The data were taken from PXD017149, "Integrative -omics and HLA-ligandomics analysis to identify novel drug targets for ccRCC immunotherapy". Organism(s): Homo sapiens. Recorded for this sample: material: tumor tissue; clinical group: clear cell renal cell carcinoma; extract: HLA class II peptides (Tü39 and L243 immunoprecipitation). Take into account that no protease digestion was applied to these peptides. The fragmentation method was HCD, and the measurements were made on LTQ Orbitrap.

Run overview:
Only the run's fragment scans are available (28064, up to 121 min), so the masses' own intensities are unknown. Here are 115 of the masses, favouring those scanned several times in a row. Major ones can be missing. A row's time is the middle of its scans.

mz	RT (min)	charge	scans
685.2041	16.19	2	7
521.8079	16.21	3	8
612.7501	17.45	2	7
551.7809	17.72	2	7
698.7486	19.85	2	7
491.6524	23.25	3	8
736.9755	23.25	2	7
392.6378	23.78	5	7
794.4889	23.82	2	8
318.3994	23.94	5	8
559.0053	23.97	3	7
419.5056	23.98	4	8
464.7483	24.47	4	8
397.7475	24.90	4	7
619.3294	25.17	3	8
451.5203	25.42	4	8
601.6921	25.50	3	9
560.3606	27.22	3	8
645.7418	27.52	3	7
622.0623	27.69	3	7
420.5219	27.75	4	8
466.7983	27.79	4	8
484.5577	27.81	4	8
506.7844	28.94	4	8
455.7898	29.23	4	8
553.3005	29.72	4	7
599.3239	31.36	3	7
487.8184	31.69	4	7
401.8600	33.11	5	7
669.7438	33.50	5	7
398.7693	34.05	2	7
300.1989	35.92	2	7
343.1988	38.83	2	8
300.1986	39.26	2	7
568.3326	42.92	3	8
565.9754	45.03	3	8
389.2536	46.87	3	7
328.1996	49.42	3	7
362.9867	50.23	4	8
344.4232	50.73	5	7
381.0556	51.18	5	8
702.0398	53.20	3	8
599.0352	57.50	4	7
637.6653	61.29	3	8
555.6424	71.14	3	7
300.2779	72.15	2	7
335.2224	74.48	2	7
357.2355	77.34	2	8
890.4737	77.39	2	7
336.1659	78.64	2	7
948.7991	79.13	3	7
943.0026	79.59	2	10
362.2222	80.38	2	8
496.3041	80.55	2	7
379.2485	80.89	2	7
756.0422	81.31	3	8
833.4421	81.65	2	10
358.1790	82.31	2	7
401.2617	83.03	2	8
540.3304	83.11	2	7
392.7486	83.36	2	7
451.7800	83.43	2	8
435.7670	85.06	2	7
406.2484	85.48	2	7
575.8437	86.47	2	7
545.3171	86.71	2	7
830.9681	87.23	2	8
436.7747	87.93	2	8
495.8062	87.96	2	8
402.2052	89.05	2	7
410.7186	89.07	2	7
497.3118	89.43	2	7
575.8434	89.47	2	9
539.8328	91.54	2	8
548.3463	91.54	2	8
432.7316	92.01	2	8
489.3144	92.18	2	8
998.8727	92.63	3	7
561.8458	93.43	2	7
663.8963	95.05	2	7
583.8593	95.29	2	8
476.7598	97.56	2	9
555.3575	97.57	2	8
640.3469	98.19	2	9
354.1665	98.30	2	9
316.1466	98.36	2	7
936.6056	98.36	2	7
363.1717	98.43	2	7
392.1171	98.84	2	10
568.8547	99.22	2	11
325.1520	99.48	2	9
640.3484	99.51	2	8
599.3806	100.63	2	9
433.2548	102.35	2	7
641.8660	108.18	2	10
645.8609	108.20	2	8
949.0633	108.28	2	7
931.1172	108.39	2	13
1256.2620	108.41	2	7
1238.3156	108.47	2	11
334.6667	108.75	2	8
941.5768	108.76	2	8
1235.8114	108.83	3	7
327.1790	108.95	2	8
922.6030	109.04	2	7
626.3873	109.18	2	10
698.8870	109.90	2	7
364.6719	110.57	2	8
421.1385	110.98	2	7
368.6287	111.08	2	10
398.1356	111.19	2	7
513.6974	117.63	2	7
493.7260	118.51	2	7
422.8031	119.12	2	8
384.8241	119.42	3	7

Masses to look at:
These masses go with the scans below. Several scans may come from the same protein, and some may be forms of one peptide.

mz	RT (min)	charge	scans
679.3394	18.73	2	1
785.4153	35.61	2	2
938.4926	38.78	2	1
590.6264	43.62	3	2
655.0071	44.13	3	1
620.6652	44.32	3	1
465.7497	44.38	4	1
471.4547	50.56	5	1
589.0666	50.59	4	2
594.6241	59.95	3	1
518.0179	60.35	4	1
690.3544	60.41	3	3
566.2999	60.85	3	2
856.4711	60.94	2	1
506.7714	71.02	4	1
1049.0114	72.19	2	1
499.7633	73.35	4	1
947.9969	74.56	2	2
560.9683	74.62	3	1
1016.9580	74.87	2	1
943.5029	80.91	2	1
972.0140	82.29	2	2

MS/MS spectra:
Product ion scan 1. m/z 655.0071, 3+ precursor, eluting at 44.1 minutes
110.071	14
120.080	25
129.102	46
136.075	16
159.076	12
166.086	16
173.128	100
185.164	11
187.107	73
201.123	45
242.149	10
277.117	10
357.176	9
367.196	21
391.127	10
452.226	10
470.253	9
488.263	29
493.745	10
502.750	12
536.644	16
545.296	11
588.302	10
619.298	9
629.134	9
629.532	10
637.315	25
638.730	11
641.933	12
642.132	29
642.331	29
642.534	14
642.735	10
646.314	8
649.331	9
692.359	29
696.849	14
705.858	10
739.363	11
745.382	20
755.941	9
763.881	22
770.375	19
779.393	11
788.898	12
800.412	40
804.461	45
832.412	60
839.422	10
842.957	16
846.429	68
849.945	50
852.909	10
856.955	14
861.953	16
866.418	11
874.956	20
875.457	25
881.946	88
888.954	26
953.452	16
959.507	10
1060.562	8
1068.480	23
Assignments: imm H = 110.071, imm Y = 136.075, a2 = 173.128, y2 = 187.107, b2 = 201.123, b7(2+) = 452.226, b8-H2O(2+) = 493.745, b8(2+) = 502.750, y15(3+) = 588.302, prec-NH3(3+) = 649.331, y7 = 745.382, y13(2+) = 763.881, y14-CH4SO(2+) = 800.412, y14(2+) = 832.412, b14(2+) = 839.422, y8 = 846.429, y15-CH4SO(2+) = 849.945, y15(2+) = 881.946, b15(2+) = 888.954, y9 = 959.507, y10 = 1060.562
Putative IDs:
1. SIVHRYM[+15.9949]TITSERSVPA - 0.99
From: EGF-containing fibulin-like extracellular matrix protein 2 (EFEMP2, O95967)

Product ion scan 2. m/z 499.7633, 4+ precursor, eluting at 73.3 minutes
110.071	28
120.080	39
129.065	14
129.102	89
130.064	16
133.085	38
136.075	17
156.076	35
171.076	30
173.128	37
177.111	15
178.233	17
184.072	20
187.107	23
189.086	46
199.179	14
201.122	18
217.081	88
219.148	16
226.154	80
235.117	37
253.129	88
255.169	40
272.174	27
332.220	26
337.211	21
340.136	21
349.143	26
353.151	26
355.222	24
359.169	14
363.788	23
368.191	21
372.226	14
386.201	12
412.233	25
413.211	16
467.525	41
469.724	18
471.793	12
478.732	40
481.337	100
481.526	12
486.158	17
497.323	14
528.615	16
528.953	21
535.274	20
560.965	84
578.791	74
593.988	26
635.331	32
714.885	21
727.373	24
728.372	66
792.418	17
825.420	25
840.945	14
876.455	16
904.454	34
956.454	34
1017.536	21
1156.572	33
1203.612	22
Assignments: imm H = 110.071, y1 = 156.076, internal IS-CO = 173.128, internal SV = 187.107, a2 = 189.086, internal IS = 201.122, b2 = 217.081, internal PK = 226.154, y2-H2O = 235.117, y2 = 253.129, internal PKW = 412.233, y8-H2O(2+) = 469.724, y8(2+) = 478.732, y13(3+) = 528.615, y13(3+) M+1 = 528.953, y9(2+) = 535.274, y14(3+) = 560.965, y10(2+) = 578.791, y15(3+) = 593.988, y11(2+) = 635.331, b6 = 727.373, y12(2+) = 728.372, y13(2+) = 792.418, y7 = 825.420, y14(2+) = 840.945, y8 = 956.454, y10 = 1156.572
Putative IDs:
1. TDVPKWISIMTERSVPH - 0.99
From: Annexin A2 (ANXA2, P07355) (or a close relative)

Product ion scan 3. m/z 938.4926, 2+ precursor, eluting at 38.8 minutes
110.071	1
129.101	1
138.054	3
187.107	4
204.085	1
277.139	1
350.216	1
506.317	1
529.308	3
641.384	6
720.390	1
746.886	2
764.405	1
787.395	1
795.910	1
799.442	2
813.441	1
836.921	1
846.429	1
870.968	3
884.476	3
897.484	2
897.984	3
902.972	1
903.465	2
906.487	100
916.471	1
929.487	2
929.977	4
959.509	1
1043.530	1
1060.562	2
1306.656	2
Relative to scan 1, the neutral mass is about 87.03 Da lighter. Shared peaks include that scan's y2, y8, y9 and y10. Shifted by that mass, divided by the ion's charge: that scan's b14(2+) to 795.910 (b13(2+) here).
Assignments: imm H = 110.071, y2 = 187.107, b3 = 350.216, b4 = 506.317, y5 = 529.308, b13-NH3(2+) = 787.395, b13(2+) = 795.910, b14-NH3(2+) = 836.921, y8 = 846.429, prec-CH4SO(2+) = 906.487, prec-H2O(2+) = 929.487, prec-NH3(2+) = 929.977, y9 = 959.509, y10-NH3 = 1043.530, y10 = 1060.562, y12-CH4SO = 1306.656
Putative IDs:
1. IVHRYM[+15.9949]TITSERSVPA - 0.99
From: EGF-containing fibulin-like extracellular matrix protein 2 (EFEMP2, O95967)

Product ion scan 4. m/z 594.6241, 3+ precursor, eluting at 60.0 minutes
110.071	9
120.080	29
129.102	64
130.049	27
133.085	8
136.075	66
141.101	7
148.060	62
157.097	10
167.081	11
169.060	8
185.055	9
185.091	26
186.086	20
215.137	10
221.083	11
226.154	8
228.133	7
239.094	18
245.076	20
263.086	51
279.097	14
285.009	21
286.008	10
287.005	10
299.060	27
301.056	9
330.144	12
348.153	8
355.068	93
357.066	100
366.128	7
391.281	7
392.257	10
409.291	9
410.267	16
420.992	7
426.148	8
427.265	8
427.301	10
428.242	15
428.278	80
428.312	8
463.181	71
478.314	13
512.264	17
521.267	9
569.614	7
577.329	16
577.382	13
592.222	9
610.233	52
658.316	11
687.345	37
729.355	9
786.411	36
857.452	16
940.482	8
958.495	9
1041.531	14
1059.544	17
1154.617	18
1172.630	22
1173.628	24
Assignments: y1-H2O = 130.049, imm Y = 136.075, y1 = 148.060, b2 = 226.154, y2-H2O = 245.076, y2 = 263.086, internal PSY-H2O = 330.144, internal PSY = 348.153, internal SYD = 366.128, y3 = 426.148, internal PSYD = 463.181, b10-H2O(2+) = 521.267, y5-H2O = 592.222, y5 = 610.233, internal PPSYNV = 658.316, b6 = 687.345, b7 = 786.411, b8 = 857.452, b9-H2O = 940.482, b9 = 958.495, b10-H2O = 1041.531, b10 = 1059.544, b11-H2O = 1154.617, b11 = 1172.630, b11 M+1 = 1173.628
Putative IDs:
1. KPPSYNVATTLPSYDE - 0.99
From: NEDD4 family-interacting protein 1 (NDFIP1, Q9BT67)

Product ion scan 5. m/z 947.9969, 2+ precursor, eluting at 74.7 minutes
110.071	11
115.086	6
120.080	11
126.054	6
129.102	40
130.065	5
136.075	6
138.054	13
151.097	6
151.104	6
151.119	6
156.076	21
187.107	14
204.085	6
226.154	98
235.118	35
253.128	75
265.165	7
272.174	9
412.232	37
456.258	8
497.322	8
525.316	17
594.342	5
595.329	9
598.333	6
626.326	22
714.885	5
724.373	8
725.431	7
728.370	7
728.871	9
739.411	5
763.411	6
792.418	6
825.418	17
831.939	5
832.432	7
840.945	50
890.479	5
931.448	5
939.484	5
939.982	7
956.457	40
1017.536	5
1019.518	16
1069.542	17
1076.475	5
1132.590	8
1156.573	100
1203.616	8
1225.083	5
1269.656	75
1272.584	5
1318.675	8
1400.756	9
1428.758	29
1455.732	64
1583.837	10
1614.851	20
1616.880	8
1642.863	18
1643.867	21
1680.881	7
Compared with scan 2, this peptide measures about 101.04 Da lighter. Recurring here: scan 2's y1, y2, y7, y8, y10, y12(2+), y13(2+) and y14(2+). Moved by the same mass: that scan's b6 to 626.326 (b5 here).
Assignments: imm H = 110.071, y1 = 156.076, a2 = 187.107, internal PK = 226.154, y2-H2O = 235.118, y2 = 253.128, internal PKW = 412.232, internal PKWI = 525.316, y5 = 595.329, a5 = 598.333, b5 = 626.326, y6 = 724.373, internal PKWISI = 725.431, y12(2+) = 728.370, y12(2+) M+1 = 728.871, b6 = 739.411, y13(2+) = 792.418, y7 = 825.418, y14-H2O(2+) = 831.939, y14-NH3(2+) = 832.432, y14(2+) = 840.945, y15(2+) = 890.479, prec-NH3(2+) = 939.484, prec-NH3(2+) M+1 = 939.982, y8 = 956.457, y9 = 1069.542, y10 = 1156.573, y11 = 1269.656, y12 = 1455.732, y13 = 1583.837, a14 = 1614.851, b14 = 1642.863, b14 M+1 = 1643.867, y14 = 1680.881
Putative IDs:
1. DVPKWISIMTERSVPH - 0.99
From: Annexin A2 (ANXA2, P07355) (or a close relative)

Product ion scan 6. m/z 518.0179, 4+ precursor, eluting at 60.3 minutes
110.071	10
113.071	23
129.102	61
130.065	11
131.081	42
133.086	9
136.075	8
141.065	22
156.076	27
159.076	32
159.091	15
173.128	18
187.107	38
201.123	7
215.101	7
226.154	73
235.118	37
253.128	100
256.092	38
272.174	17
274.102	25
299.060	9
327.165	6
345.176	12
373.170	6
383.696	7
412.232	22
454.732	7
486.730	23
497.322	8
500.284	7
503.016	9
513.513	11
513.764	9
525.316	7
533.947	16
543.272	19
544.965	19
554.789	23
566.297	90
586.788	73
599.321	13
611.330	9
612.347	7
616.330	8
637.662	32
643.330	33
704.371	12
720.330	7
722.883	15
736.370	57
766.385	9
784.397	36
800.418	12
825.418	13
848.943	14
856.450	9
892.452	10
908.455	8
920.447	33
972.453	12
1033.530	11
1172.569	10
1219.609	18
Against scan 2, the neutral mass is about 73.02 Da heavier. The peaks in common include scan 2's y1, y2 and y7.
Assignments: imm H = 110.071, a2 = 131.081, b2-H2O = 141.065, y1 = 156.076, b2 = 159.076, imm W = 159.091, internal IS-CO = 173.128, internal SV = 187.107, internal IS = 201.123, internal DV = 215.101, internal PK = 226.154, y2-H2O = 235.118, y2 = 253.128, b3-H2O = 256.092, b3 = 274.102, a4 = 345.176, b4 = 373.170, b7-H2O(2+) = 383.696, internal PKW = 412.232, y8-CH4SO(2+) = 454.732, y8(2+) = 486.730, internal WISI = 500.284, prec-H2O(4+) = 513.513, prec-NH3(4+) = 513.764, internal PKWI = 525.316, y13(3+) = 533.947, y9(2+) = 543.272, y10-CH4SO(2+) = 554.789, y14(3+) = 566.297, y10(2+) = 586.788, y15(3+) = 599.321, y11-CH4SO(2+) = 611.330, internal PKWIS = 612.347, y16(3+) = 637.662, y11(2+) = 643.330, y12-CH4SO(2+) = 704.371, y12(2+) = 736.370, b7-H2O = 766.385, b7 = 784.397, y13(2+) = 800.418, y7 = 825.418, y14(2+) = 848.943, y8-CH4SO = 908.455, y8 = 972.453, y10 = 1172.569
Putative IDs:
1. GTDVPKWISIM[+15.9949]TERSVPH - 0.99
From: Annexin A2 (ANXA2, P07355) (or a close relative)

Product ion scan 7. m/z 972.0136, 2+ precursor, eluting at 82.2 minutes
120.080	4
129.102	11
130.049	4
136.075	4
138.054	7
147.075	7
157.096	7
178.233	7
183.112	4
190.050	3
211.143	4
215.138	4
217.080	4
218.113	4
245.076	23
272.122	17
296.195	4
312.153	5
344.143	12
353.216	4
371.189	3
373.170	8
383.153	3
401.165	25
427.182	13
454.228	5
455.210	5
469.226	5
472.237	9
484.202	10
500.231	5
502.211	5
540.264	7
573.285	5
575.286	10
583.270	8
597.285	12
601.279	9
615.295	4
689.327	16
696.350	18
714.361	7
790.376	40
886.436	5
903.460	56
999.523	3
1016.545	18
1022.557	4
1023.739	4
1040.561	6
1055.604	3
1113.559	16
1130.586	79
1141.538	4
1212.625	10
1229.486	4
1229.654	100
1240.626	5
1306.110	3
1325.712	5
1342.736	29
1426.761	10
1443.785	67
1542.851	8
Assignments: a2 = 129.102, y1-NH3 = 130.049, y1 = 147.075, b2 = 157.096, internal TI = 215.138, internal DE-CO = 217.080, y2 = 218.113, internal DE = 245.076, b3 = 272.122, internal VDE = 344.143, a4 = 373.170, b4-H2O = 383.153, b4 = 401.165, a5 = 472.237, b5 = 500.231, a6 = 573.285, y5 = 575.286, b6-H2O = 583.270, b6 = 601.279, y6 = 689.327, b7-H2O = 696.350, b7 = 714.361, y7 = 790.376, y8-NH3 = 886.436, y8 = 903.460, y9-NH3 = 999.523, y9 = 1016.545, b10 = 1040.561, y10-NH3 = 1113.559, y10 = 1130.586, y11-NH3 = 1212.625, y11 = 1229.654, y12-NH3 = 1325.712, y12 = 1342.736, y13-NH3 = 1426.761, y13 = 1443.785, y14 = 1542.851
Putative IDs:
1. GVDEVTIVNILTNRSNAQ - 0.99
From: Annexin A2 (ANXA2, P07355)

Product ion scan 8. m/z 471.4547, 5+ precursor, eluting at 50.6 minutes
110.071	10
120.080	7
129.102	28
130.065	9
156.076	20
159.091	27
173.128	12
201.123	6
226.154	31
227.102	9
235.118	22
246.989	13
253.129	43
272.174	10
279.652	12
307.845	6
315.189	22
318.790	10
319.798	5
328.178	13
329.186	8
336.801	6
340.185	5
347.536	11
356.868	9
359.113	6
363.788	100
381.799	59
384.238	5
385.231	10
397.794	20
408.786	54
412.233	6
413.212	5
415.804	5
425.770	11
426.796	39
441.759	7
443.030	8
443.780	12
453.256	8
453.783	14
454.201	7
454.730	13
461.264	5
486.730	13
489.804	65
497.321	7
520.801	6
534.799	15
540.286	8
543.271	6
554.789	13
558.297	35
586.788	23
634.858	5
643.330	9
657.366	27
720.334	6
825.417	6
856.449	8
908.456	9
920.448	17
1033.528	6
Against scan 6, the neutral mass is about 284.19 Da heavier. Shared peaks include that scan's y1, y2, y7, y8(2+), y9(2+), y10(2+) and y11(2+). Moved by the same mass: that scan's b3 to 558.297 (b5 here), b4 to 657.366 (b6 here).
Assignments: imm H = 110.071, y1 = 156.076, imm W = 159.091, y2-H2O = 235.118, y2 = 253.129, b5(2+) = 279.652, b6(2+) = 329.186, b9(3+) = 356.868, internal PKW = 412.233, y7(2+) = 413.212, b8(2+) = 441.759, y8-CH4SO(2+) = 454.730, b12(3+) = 461.264, y8(2+) = 486.730, b9(2+) = 534.799, b5-H2O = 540.286, y9(2+) = 543.271, y10-CH4SO(2+) = 554.789, b5 = 558.297, y10(2+) = 586.788, b11(2+) = 634.858, y11(2+) = 643.330, b6 = 657.366, y7 = 825.417, y8-CH4SO = 908.456
Putative IDs:
1. RKGTDVPKWISIM[+15.9949]TERSVPH - 0.99
From: Annexin A2 (ANXA2, P07355) (or a close relative)

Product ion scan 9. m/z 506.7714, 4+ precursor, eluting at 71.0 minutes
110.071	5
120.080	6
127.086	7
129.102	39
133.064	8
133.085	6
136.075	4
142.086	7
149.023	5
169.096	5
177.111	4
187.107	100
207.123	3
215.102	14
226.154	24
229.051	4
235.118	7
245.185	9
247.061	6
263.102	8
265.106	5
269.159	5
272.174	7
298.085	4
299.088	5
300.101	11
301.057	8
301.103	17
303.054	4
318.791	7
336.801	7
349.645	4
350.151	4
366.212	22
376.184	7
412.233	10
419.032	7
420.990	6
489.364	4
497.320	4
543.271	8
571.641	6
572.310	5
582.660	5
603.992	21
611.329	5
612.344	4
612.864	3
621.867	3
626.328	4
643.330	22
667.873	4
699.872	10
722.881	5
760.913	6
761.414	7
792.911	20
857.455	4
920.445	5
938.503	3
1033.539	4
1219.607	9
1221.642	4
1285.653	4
Against scan 5, this peptide measures about 129.08 Da heavier. Shared peaks include scan 5's b5. Moved by the same mass, divided by the ion's charge: that scan's y10 to 1285.653 (y11 here), y12(2+) to 792.911 (y13(2+) here).
Assignments: imm H = 110.071, a2 = 187.107, internal PH-CO = 207.123, b2 = 215.102, internal PK = 226.154, internal PH = 235.118, y2 = 269.159, y3 = 366.212, internal PKW = 412.233, y9(2+) = 543.271, y14(3+) = 571.641, y15(3+) = 603.992, y11-CH4SO(2+) = 611.329, internal PKWIS = 612.344, b5 = 626.328, y11(2+) = 643.330, y12-CH4SO(2+) = 667.873, y12(2+) = 699.872, y13-CH4SO(2+) = 760.913, y13-CH4SO(2+) M+1 = 761.414, y13(2+) = 792.911, y8 = 938.503, y11 = 1285.653
Putative IDs:
1. DVPKWISIM[+15.9949]TERSVPHL - 0.99
From: Annexin A2 (ANXA2, P07355) (or a close relative)

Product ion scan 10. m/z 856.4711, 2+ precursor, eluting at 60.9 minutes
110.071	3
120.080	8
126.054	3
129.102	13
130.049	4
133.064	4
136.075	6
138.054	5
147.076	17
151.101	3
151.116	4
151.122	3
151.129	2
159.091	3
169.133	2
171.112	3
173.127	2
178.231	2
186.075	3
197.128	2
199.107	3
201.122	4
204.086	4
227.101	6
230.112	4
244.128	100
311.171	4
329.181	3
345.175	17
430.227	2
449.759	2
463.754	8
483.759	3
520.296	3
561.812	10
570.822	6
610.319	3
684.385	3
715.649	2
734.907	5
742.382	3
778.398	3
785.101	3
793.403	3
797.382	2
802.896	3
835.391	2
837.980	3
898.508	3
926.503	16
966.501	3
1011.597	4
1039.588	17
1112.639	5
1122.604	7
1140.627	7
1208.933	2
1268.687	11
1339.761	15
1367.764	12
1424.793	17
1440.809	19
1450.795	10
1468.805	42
Assignments: y1-NH3 = 130.049, y1 = 147.076, internal TP-CO = 171.112, internal VT-CO = 173.127, internal TP = 199.107, internal VT = 201.122, y2-NH3 = 227.101, internal TQ = 230.112, y2 = 244.128, a3 = 329.181, y3 = 345.175, internal TQVT = 430.227, b9(2+) = 463.754, b10(2+) = 520.296, b11-H2O(2+) = 561.812, b11(2+) = 570.822, b13(2+) = 684.385, b14(2+) = 734.907, b7 = 742.382, a9 = 898.508, b9 = 926.503, a10 = 1011.597, b10 = 1039.588, a11 = 1112.639, b11 = 1140.627, b12 = 1268.687, a13 = 1339.761, b13 = 1367.764, a14 = 1440.809, b14-H2O = 1450.795, b14 = 1468.805
Putative IDs:
1. LQDRGATLALTQVTPQ - 0.99
From: Cell surface glycoprotein MUC18 (MCAM, P43121)

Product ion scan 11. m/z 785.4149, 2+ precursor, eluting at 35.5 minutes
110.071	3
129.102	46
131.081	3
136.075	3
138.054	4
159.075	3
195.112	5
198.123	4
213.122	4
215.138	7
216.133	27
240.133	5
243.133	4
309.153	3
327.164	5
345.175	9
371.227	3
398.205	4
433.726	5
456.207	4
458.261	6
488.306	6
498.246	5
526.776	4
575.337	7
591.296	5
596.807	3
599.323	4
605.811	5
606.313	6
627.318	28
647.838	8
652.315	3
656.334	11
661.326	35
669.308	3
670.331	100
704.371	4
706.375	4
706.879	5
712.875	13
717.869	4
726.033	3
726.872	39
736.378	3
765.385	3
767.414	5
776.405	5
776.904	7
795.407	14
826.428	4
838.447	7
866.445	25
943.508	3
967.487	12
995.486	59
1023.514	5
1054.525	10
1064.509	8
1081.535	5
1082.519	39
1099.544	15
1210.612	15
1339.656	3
Assignments: a2 = 131.081, b2 = 159.075, internal SK-H2O = 198.123, internal EI-CO = 215.138, internal SK = 216.133, internal APA = 240.133, internal EI = 243.133, internal ESK-H2O = 327.164, internal ESK = 345.175, internal KEI = 371.227, b9(2+) = 398.205, b10(2+) = 433.726, internal PAAES = 456.207, internal SKEI = 458.261, y4 = 488.306, b11(2+) = 498.246, y5 = 575.337, b13-H2O(2+) = 596.807, a7 = 599.323, b13(2+) = 605.811, b13(2+) M+1 = 606.313, b7 = 627.318, b14-H2O(2+) = 661.326, b14(2+) = 670.331, y14(2+) = 706.375, y14(2+) M+1 = 706.879, b15-H2O(2+) = 717.869, b15(2+) = 726.872, a9 = 767.414, prec-H2O(2+) = 776.405, prec-NH3(2+) = 776.904, b9 = 795.407, a10 = 838.447, b10 = 866.445, y9 = 943.508, a11 = 967.487, b11 = 995.486, a12 = 1054.525, b12-H2O = 1064.509, b12 = 1082.519, b13 = 1210.612, b14 = 1339.656
Putative IDs:
1. SAPRSGAPAAESKEIV - 0.99
From: 14 kDa phosphohistidine phosphatase (PHPT1, Q9NRX4)

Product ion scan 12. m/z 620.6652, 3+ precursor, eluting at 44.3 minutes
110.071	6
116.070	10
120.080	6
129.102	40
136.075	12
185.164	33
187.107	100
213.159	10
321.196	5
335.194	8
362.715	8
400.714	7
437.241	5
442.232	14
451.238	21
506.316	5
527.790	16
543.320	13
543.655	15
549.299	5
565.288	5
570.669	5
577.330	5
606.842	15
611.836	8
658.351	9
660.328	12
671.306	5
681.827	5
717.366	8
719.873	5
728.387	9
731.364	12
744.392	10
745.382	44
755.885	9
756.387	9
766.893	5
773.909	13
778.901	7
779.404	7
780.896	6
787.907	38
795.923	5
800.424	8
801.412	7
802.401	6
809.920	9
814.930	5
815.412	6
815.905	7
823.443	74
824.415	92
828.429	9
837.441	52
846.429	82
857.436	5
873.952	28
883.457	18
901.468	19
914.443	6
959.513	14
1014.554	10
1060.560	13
Against scan 3, the neutral mass is about 16.00 Da lighter. Shared peaks include scan 3's b4, y2, y8, y9 and y10. Shifted by that mass, divided by the ion's charge: scan 3's b13(2+) to 787.907.
Assignments: imm H = 110.071, imm Y = 136.075, a2 = 185.164, y2 = 187.107, b2 = 213.159, b5(2+) = 335.194, b6(2+) = 400.714, b7-H2O(2+) = 442.232, b7(2+) = 451.238, b4 = 506.316, b9-H2O(2+) = 549.299, y6 = 658.351, b12(2+) = 744.392, y7 = 745.382, y13(2+) = 755.885, y13(2+) M+1 = 756.387, b13-H2O(2+) = 778.901, b13-H2O(2+) M+1 = 779.404, b13(2+) = 787.907, b6 = 800.424, y14-H2O(2+) = 815.412, y14-NH3(2+) = 815.905, y14(2+) = 824.415, b14(2+) = 837.441, y8 = 846.429, y15(2+) = 873.952, b7-H2O = 883.457, b7 = 901.468, y9 = 959.513, b8 = 1014.554, y10 = 1060.560
Putative IDs:
1. IVHRYMTITSERSVPA - 0.99
From: EGF-containing fibulin-like extracellular matrix protein 2 (EFEMP2, O95967)

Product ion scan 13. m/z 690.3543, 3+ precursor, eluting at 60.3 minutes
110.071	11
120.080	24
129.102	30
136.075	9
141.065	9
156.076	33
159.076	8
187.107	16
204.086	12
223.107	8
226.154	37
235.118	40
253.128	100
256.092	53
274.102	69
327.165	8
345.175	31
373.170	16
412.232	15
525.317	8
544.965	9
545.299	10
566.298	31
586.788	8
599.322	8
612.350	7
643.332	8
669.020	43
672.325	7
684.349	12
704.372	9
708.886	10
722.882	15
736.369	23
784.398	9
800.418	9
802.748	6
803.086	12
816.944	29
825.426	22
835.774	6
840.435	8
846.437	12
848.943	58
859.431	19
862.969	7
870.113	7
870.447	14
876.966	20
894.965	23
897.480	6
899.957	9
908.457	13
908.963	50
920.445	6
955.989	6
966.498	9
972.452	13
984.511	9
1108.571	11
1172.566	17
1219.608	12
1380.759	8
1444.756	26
The same neutral mass as scan 6, in a different charge state and at about the same time. The peaks in common include scan 6's y8, y10, y10(2+), y11(2+), y12(2+), y13(2+), y14(2+) and y15(3+).
Assignments: imm H = 110.071, b2-H2O = 141.065, y1 = 156.076, b2 = 159.076, internal SV = 187.107, internal PK = 226.154, y2-H2O = 235.118, y2 = 253.128, b3-H2O = 256.092, b3 = 274.102, a4 = 345.175, b4 = 373.170, internal PKW = 412.232, internal PKWI = 525.317, y10(2+) = 586.788, y15(3+) = 599.322, internal PKWIS = 612.350, y11(2+) = 643.332, prec-CH4SO(3+) = 669.020, prec-H2O(3+) = 684.349, y12-CH4SO(2+) = 704.372, y12(2+) = 736.369, b7 = 784.398, y13(2+) = 800.418, y14-CH4SO(2+) = 816.944, y7 = 825.426, y14-NH3(2+) = 840.435, y14(2+) = 848.943, b15(2+) = 859.431, b8 = 897.480, b16-H2O(2+) = 899.957, y8-CH4SO = 908.457, b16(2+) = 908.963, y16(2+) = 955.989, b9-H2O = 966.498, y8 = 972.452, b9 = 984.511, y10-CH4SO = 1108.571, y10 = 1172.566
Putative IDs:
1. GTDVPKWISIM[+15.9949]TERSVPH - 0.99
From: Annexin A2 (ANXA2, P07355) (or a close relative)

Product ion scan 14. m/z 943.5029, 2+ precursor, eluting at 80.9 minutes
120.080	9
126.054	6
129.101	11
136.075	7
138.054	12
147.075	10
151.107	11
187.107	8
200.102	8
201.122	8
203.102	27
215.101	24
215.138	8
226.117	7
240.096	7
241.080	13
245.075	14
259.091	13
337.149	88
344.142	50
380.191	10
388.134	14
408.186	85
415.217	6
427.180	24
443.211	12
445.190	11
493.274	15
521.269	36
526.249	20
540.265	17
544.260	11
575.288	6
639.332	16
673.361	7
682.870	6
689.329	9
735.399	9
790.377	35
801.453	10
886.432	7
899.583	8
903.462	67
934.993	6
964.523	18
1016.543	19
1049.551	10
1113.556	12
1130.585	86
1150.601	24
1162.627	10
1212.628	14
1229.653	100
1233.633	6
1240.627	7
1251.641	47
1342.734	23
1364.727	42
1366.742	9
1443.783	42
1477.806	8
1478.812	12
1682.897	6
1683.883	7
Compared with scan 7, the neutral mass is about 57.02 Da lighter. Shared peaks include that scan's y6, y7, y8, y9, y10, y11, y12 and y13. Shifted by that mass: that scan's b3 to 215.101 (b2 here), b4 to 344.142 (b3 here), b5 to 443.211 (b4 here), b6 to 544.260 (b5 here).
Assignments: y1 = 147.075, a2 = 187.107, y2-H2O = 200.102, internal VT = 201.122, b2 = 215.101, internal TI = 215.138, internal DE = 245.075, b3 = 344.142, a4 = 415.217, b4 = 443.211, internal DEVT = 445.190, b5-H2O = 526.249, b5 = 544.260, y5 = 575.288, b6-H2O = 639.332, y6 = 689.329, y7 = 790.377, y8-NH3 = 886.432, y8 = 903.462, prec-NH3(2+) = 934.993, y9 = 1016.543, y10-NH3 = 1113.556, y10 = 1130.585, y11-NH3 = 1212.628, y11 = 1229.653, y12 = 1342.734, y13 = 1443.783
Putative IDs:
1. VDEVTIVNILTNRSNAQ - 0.99
From: Annexin A2 (ANXA2, P07355)

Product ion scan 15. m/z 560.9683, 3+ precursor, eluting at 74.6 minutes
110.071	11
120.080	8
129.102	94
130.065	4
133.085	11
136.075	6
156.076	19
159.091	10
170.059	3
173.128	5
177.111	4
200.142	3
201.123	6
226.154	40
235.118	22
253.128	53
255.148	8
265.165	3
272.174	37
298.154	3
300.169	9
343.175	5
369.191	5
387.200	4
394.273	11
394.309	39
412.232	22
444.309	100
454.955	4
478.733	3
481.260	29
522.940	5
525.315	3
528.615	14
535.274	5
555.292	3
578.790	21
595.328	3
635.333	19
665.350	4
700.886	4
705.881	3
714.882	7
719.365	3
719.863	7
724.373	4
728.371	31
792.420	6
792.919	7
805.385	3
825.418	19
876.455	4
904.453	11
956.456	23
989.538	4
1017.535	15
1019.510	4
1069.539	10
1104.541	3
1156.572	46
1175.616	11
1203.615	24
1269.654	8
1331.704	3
Compared with scan 5, this peptide measures about 214.10 Da lighter. Shared peaks include that scan's y6, y7, y8, y9, y10, y11, y12(2+) and y13(2+). Shifted by that mass: that scan's b5 to 412.232 (b3 here), b6 to 525.315 (b4 here).
Assignments: imm H = 110.071, y1 = 156.076, imm W = 159.091, internal IS-CO = 173.128, internal IS = 201.123, b2 = 226.154, y2-H2O = 235.118, y2 = 253.128, internal WI-CO = 272.174, internal WI = 300.169, internal WIS-H2O = 369.191, internal WIS = 387.200, b3 = 412.232, y8(2+) = 478.733, b4 = 525.315, y13(3+) = 528.615, y9(2+) = 535.274, prec-NH3(3+) = 555.292, y10(2+) = 578.790, y5 = 595.328, y11(2+) = 635.333, b11(2+) = 665.350, b12-H2O(2+) = 705.881, b12(2+) = 714.882, y12-H2O(2+) = 719.365, y12-NH3(2+) = 719.863, y6 = 724.373, y12(2+) = 728.371, y13(2+) = 792.420, y13(2+) M+1 = 792.919, y7 = 825.418, y8 = 956.456, y9 = 1069.539, y10 = 1156.572, y11 = 1269.654
Putative IDs:
1. PKWISIMTERSVPH - 0.99
From: Annexin A2 (ANXA2, P07355) (or a close relative)

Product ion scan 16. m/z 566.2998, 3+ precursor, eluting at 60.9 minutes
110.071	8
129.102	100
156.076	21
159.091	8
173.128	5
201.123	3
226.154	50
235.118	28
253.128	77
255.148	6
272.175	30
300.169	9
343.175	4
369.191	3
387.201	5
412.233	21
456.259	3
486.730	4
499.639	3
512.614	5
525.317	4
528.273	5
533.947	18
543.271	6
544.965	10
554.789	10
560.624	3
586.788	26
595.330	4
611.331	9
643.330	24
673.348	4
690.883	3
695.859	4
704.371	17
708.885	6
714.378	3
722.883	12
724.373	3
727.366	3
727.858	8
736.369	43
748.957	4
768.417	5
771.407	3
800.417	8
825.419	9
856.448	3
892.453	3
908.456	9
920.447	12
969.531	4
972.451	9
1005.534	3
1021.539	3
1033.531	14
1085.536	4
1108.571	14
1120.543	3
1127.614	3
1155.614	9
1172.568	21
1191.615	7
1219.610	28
Compared with scan 15, this peptide measures about 15.99 Da heavier. Recurring here: that scan's b2, b3, b4, y1, y2, y5, y6 and y7. Moved by the same mass, divided by the ion's charge: that scan's b11(2+) to 673.348, b12(2+) to 722.883, y8 to 972.451, y8(2+) to 486.730, y9 to 1085.536.
Assignments: imm H = 110.071, y1 = 156.076, imm W = 159.091, internal IS-CO = 173.128, internal IS = 201.123, b2 = 226.154, y2-H2O = 235.118, y2 = 253.128, internal WI-CO = 272.175, internal WI = 300.169, internal WIS-H2O = 369.191, internal WIS = 387.201, b3 = 412.233, y8(2+) = 486.730, b4 = 525.317, y13(3+) = 533.947, y9(2+) = 543.271, prec-CH4SO(3+) = 544.965, y10-CH4SO(2+) = 554.789, prec-NH3(3+) = 560.624, y10(2+) = 586.788, y5 = 595.330, y11-CH4SO(2+) = 611.331, y11(2+) = 643.330, b11(2+) = 673.348, y12-CH4SO(2+) = 704.371, b12(2+) = 722.883, y6 = 724.373, y12-H2O(2+) = 727.366, y12-NH3(2+) = 727.858, y12(2+) = 736.369, y13-CH4SO(2+) = 768.417, b13(2+) = 771.407, y13(2+) = 800.417, y7 = 825.419, y8-CH4SO = 908.456, y8 = 972.451, y9-CH4SO = 1021.539, y9 = 1085.536, y10-CH4SO = 1108.571, y10 = 1172.568
Putative IDs:
1. PKWISIM[+15.9949]TERSVPH - 0.99
From: Annexin A2 (ANXA2, P07355) (or a close relative)

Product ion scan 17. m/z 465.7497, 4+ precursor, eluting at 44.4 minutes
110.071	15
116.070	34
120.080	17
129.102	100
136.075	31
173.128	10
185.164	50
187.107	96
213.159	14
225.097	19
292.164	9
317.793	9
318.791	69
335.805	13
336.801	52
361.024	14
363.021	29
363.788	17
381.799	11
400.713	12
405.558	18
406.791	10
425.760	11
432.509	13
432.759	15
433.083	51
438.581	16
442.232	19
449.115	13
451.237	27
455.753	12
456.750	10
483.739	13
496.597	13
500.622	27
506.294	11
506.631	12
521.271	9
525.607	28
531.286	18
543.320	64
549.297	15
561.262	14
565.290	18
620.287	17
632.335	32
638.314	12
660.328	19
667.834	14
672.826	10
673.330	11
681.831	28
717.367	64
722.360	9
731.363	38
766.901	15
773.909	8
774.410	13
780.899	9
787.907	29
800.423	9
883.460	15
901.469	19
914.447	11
The same neutral mass as scan 12, at another charge and at about the same time. Recurring here: that scan's b2, b6, b6(2+), b7, b7(2+), b13(2+) and y2.
Assignments: imm H = 110.071, imm Y = 136.075, a2 = 185.164, y2 = 187.107, b2 = 213.159, b6(2+) = 400.713, b7-H2O(2+) = 442.232, b7(2+) = 451.237, b12(3+) = 496.597, b13(3+) = 525.607, b9-H2O(2+) = 549.297, b13(2+) = 787.907, b6 = 800.423, b7-H2O = 883.460, b7 = 901.469
Putative IDs:
1. IVHRYMTITSERSVPA - 0.90
From: EGF-containing fibulin-like extracellular matrix protein 2 (EFEMP2, O95967)

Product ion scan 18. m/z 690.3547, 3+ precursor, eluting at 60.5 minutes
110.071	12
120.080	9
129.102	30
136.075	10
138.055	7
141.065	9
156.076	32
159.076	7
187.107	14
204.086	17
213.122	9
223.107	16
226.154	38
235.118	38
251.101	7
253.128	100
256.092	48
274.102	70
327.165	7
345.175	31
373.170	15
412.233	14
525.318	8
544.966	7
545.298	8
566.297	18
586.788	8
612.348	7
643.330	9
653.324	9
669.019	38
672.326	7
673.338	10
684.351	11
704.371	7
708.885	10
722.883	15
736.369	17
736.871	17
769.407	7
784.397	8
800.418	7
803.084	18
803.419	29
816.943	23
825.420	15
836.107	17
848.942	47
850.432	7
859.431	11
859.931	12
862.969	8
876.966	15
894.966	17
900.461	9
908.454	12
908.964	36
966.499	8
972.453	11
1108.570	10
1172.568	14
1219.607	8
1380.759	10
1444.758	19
Same neutral mass as scan 6, at another charge and at about the same time. Recurring here: scan 6's y7, y8, y10, y10(2+), y11(2+), y12(2+), y13(2+) and y14(2+).
Assignments: imm H = 110.071, b2-H2O = 141.065, y1 = 156.076, b2 = 159.076, internal SV = 187.107, internal PK = 226.154, y2-H2O = 235.118, y2 = 253.128, b3-H2O = 256.092, b3 = 274.102, a4 = 345.175, b4 = 373.170, internal PKW = 412.233, internal PKWI = 525.318, y10(2+) = 586.788, internal PKWIS = 612.348, y11(2+) = 643.330, prec-CH4SO(3+) = 669.019, b12(2+) = 673.338, prec-H2O(3+) = 684.351, y12-CH4SO(2+) = 704.371, y12(2+) = 736.369, y12(2+) M+1 = 736.871, b7 = 784.397, y13(2+) = 800.418, y14-CH4SO(2+) = 816.943, y7 = 825.420, y14(2+) = 848.942, b15-H2O(2+) = 850.432, b15(2+) = 859.431, b15(2+) M+1 = 859.931, y8-CH4SO = 908.454, b16(2+) = 908.964, b9-H2O = 966.499, y8 = 972.453, y10-CH4SO = 1108.570, y10 = 1172.568
Putative IDs:
1. GTDVPKWISIM[+15.9949]TERSVPH - 0.99
From: Annexin A2 (ANXA2, P07355) (or a close relative)

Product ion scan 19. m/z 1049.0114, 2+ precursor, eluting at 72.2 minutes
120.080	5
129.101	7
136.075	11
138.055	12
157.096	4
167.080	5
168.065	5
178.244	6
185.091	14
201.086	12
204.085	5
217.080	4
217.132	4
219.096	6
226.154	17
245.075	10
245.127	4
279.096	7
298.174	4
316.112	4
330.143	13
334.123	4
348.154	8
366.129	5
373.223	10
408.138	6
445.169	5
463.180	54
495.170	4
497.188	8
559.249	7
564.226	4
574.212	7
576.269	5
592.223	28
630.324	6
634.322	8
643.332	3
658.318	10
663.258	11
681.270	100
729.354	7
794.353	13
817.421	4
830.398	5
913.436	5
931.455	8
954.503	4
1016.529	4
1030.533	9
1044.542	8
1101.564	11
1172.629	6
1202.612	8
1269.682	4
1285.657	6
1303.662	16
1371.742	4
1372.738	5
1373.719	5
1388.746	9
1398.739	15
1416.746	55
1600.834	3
Assignments: imm F = 120.080, imm Y = 136.075, internal PS-CO = 157.096, internal PS-H2O = 167.080, internal PS = 185.091, y2-H2O = 201.086, internal DE-CO = 217.080, a2 = 217.132, y2 = 219.096, internal PK = 226.154, internal DE = 245.075, b2 = 245.127, internal YD = 279.096, internal LPS = 298.174, y3-H2O = 316.112, internal PSY-H2O = 330.143, y3 = 334.123, internal PSY = 348.154, internal SYD = 366.129, b3 = 373.223, internal YDE = 408.138, internal PSYD = 463.180, internal SYDE = 495.170, y4 = 497.188, internal PPSYN = 559.249, internal PSYDE = 592.223, b12-H2O(2+) = 643.332, internal PPSYNV = 658.318, y6-H2O = 663.258, y6 = 681.270, y7 = 794.353, b7 = 817.421, b8 = 931.455, b9 = 1030.533, b10 = 1101.564, b11 = 1202.612, b12-H2O = 1285.657, b12 = 1303.662, a13 = 1388.746, b13-H2O = 1398.739, b13 = 1416.746, b15 = 1600.834
Putative IDs:
1. FPKPPSYNVATTLPSYDEA - 0.99
From: NEDD4 family-interacting protein 1 (NDFIP1, Q9BT67)

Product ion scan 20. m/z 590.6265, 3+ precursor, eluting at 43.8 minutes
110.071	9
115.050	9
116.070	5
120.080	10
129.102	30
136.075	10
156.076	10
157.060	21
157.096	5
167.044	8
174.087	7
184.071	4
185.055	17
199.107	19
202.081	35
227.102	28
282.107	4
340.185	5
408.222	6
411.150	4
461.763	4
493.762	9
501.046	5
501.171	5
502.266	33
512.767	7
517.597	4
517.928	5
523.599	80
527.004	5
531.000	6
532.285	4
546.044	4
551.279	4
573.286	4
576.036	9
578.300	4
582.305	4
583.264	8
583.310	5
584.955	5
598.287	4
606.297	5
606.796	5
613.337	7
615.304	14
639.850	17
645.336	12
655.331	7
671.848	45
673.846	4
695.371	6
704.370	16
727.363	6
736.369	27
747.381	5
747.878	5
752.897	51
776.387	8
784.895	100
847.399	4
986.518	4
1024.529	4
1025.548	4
Assignments: imm F = 120.080, a2 = 174.087, b2-H2O = 184.071, b2-NH3 = 185.055, b2 = 202.081, b3-NH3 = 282.107, internal PEI = 340.185, y4 = 408.222, b4-NH3 = 411.150, y8-CH4SO(2+) = 461.763, y8(2+) = 493.762, y13(3+) = 523.599, y9(2+) = 551.279, y10-CH4SO(2+) = 583.310, y10-H2O(2+) = 606.297, y10-NH3(2+) = 606.796, y10(2+) = 615.304, y11-CH4SO(2+) = 639.850, y11(2+) = 671.848, y12-CH4SO(2+) = 704.370, y12-H2O(2+) = 727.363, y12(2+) = 736.369, y13-CH4SO(2+) = 752.897, y13-NH3(2+) = 776.387, y13(2+) = 784.895, y8 = 986.518
Putative IDs:
1. SNPEIQDFM[+15.9949]RKKGFG - 0.99
From: Beta-hexosaminidase subunit alpha (HEXA, P06865)

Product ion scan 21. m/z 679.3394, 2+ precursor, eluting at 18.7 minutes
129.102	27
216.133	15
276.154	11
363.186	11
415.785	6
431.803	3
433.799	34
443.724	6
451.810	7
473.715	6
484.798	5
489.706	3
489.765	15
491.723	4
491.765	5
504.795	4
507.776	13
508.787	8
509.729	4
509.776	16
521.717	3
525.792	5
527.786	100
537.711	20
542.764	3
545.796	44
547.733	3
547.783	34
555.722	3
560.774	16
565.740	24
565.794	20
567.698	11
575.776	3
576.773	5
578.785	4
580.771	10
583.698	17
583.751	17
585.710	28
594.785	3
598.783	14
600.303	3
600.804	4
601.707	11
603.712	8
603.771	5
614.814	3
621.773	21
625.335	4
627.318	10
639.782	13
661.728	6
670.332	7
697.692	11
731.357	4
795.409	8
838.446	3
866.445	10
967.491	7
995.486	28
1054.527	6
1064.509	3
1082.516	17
Against scan 11, the neutral mass is about 212.15 Da lighter. The peaks in common include that scan's b7, b9, b10, b11 and b12. Moved by the same mass, divided by the ion's charge: that scan's y4 to 276.154 (y2 here), y5 to 363.186 (y3 here), y9 to 731.357 (y7 here), y14(2+) to 600.303 (y12(2+) here).
Assignments: y2 = 276.154, y3 = 363.186, y12(2+) = 600.303, y12(2+) M+1 = 600.804, b7 = 627.318, prec-H2O(2+) = 670.332, y7 = 731.357, b9 = 795.409, a10 = 838.446, b10 = 866.445, a11 = 967.491, b11 = 995.486, a12 = 1054.527, b12-H2O = 1064.509, b12 = 1082.516
Putative IDs:
1. SAPRSGAPAAESKE - 0.90
From: 14 kDa phosphohistidine phosphatase (PHPT1, Q9NRX4)

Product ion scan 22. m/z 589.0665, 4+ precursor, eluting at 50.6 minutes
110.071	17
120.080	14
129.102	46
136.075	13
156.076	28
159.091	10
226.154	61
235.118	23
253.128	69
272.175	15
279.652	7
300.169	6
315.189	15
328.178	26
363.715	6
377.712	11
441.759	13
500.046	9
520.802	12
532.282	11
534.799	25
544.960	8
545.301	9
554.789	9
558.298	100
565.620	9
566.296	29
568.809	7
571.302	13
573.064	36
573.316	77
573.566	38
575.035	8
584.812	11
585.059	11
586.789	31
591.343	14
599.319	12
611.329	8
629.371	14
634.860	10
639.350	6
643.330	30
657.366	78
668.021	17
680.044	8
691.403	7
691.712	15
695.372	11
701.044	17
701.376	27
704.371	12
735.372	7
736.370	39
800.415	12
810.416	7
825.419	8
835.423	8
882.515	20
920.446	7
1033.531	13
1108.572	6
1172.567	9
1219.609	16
The same neutral mass as scan 8, in a different charge state and at about the same time. Recurring here: scan 8's b8(2+), b9(2+), b11(2+), y1, y2, y7, y10(2+) and y11(2+).
Assignments: imm H = 110.071, y1 = 156.076, imm W = 159.091, internal PK = 226.154, y2-H2O = 235.118, y2 = 253.128, internal WI-CO = 272.175, b5(2+) = 279.652, internal WI = 300.169, b7(2+) = 377.712, b8(2+) = 441.759, b9(2+) = 534.799, y10-CH4SO(2+) = 554.789, b5 = 558.298, y14(3+) = 566.296, prec-CH4SO(4+) = 573.064, prec-CH4SO(4+) M+1 = 573.316, prec-CH4SO(4+) M+2 = 573.566, prec-NH3(4+) = 584.812, prec-NH3(4+) M+1 = 585.059, y10(2+) = 586.789, b10(2+) = 591.343, y15(3+) = 599.319, y11-CH4SO(2+) = 611.329, a6 = 629.371, b11(2+) = 634.860, b6-H2O = 639.350, y11(2+) = 643.330, b6 = 657.366, b17(3+) = 668.021, b12(2+) = 691.403, b18(3+) = 701.044, b18(3+) M+1 = 701.376, y12-CH4SO(2+) = 704.371, y12(2+) = 736.370, y13(2+) = 800.415, y7 = 825.419, b8 = 882.515, y10-CH4SO = 1108.572, y10 = 1172.567
Putative IDs:
1. RKGTDVPKWISIM[+15.9949]TERSVPH - 0.99
From: Annexin A2 (ANXA2, P07355) (or a close relative)

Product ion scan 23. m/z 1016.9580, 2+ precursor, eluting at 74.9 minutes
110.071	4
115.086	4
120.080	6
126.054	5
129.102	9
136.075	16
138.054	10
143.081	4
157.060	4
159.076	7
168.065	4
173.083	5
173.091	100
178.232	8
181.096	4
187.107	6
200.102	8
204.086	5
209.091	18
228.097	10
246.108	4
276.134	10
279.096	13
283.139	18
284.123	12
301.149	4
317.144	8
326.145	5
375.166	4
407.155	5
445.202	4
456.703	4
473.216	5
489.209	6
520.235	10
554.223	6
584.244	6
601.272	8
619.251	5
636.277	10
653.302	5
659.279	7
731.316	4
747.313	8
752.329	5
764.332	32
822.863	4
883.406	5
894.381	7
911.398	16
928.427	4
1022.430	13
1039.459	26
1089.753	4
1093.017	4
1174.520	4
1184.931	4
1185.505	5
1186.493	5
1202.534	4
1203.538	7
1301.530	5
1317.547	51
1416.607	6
Assignments: internal AA-CO = 115.086, imm F = 120.080, imm Y = 136.075, internal AA = 143.081, internal SA = 159.076, y2 = 173.091, internal VS = 187.107, internal AQ = 200.102, internal SSA-H2O = 228.097, internal SSA = 246.108, internal FQ = 276.134, internal YD = 279.096, y3-H2O = 283.139, y3-NH3 = 284.123, y3 = 301.149, internal SSAA = 317.144, internal PNN = 326.145, b3 = 375.166, internal QYD = 407.155, b4 = 489.209, internal FQYD = 554.223, internal PNNFQ = 601.272, b5-NH3 = 619.251, b5 = 636.277, b6-NH3 = 747.313, b6 = 764.332, a7 = 883.406, b7-NH3 = 894.381, b7 = 911.398, b8-NH3 = 1022.430, b8 = 1039.459, a9 = 1174.520, b9-NH3 = 1185.505, b9 = 1202.534, b10 = 1317.547, b11 = 1416.607
Putative IDs:
1. YPNNFQFQYDVSSAAQPG - 0.99
From: Beta-hexosaminidase subunit alpha (HEXA, P06865)

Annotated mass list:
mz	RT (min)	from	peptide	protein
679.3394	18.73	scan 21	SAPRSGAPAAESKE	PHPT1
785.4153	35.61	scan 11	SAPRSGAPAAESKEIV	PHPT1
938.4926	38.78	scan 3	IVHRYM[+15.9949]TITSERSVPA	EFEMP2
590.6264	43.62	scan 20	SNPEIQDFM[+15.9949]RKKGFG	HEXA
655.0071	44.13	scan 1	SIVHRYM[+15.9949]TITSERSVPA	EFEMP2
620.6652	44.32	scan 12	IVHRYMTITSERSVPA	EFEMP2
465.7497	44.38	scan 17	IVHRYMTITSERSVPA	EFEMP2
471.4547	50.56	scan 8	RKGTDVPKWISIM[+15.9949]TERSVPH	ANXA2 (or a close relative)
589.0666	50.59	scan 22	RKGTDVPKWISIM[+15.9949]TERSVPH	ANXA2 (or a close relative)
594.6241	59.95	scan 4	KPPSYNVATTLPSYDE	NDFIP1
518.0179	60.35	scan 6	GTDVPKWISIM[+15.9949]TERSVPH	ANXA2 (or a close relative)
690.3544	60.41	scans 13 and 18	GTDVPKWISIM[+15.9949]TERSVPH	ANXA2 (or a close relative)
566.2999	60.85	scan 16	PKWISIM[+15.9949]TERSVPH	ANXA2 (or a close relative)
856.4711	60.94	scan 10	LQDRGATLALTQVTPQ	MCAM
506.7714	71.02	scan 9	DVPKWISIM[+15.9949]TERSVPHL	ANXA2 (or a close relative)
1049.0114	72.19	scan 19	FPKPPSYNVATTLPSYDEA	NDFIP1
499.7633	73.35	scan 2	TDVPKWISIMTERSVPH	ANXA2 (or a close relative)
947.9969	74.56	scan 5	DVPKWISIMTERSVPH	ANXA2 (or a close relative)
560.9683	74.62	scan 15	PKWISIMTERSVPH	ANXA2 (or a close relative)
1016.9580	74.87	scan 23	YPNNFQFQYDVSSAAQPG	HEXA
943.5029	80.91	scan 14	VDEVTIVNILTNRSNAQ	ANXA2
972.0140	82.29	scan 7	GVDEVTIVNILTNRSNAQ	ANXA2

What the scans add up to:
- Scans 1, 3, 12 and 17: 2 peptides of EGF-containing fibulin-like extracellular matrix protein 2 (EFEMP2, O95967). These scans cover residues 342-358 of its 443 residues.
- Scans 2, 5, 6, 7, 8, 9, 13, 14, 15, 16, 18 and 22: 8 peptides of Annexin A2 (ANXA2, P07355). These scans cover residues 50-67 and 205-225 of its 339 residues. 6 of the peptides could also come from a close relative.
- Scans 4 and 19: 2 peptides of NEDD4 family-interacting protein 1 (NDFIP1, Q9BT67). These scans cover residues 61-79 of its 221 residues.
- Scans 11 and 21: 2 peptides of 14 kDa phosphohistidine phosphatase (PHPT1, Q9NRX4). These scans cover residues 29-44 of its 125 residues.
- Scans 20 and 23: 2 peptides of Beta-hexosaminidase subunit alpha (HEXA, P06865). These scans cover residues 40-57 and 331-345 of its 529 residues.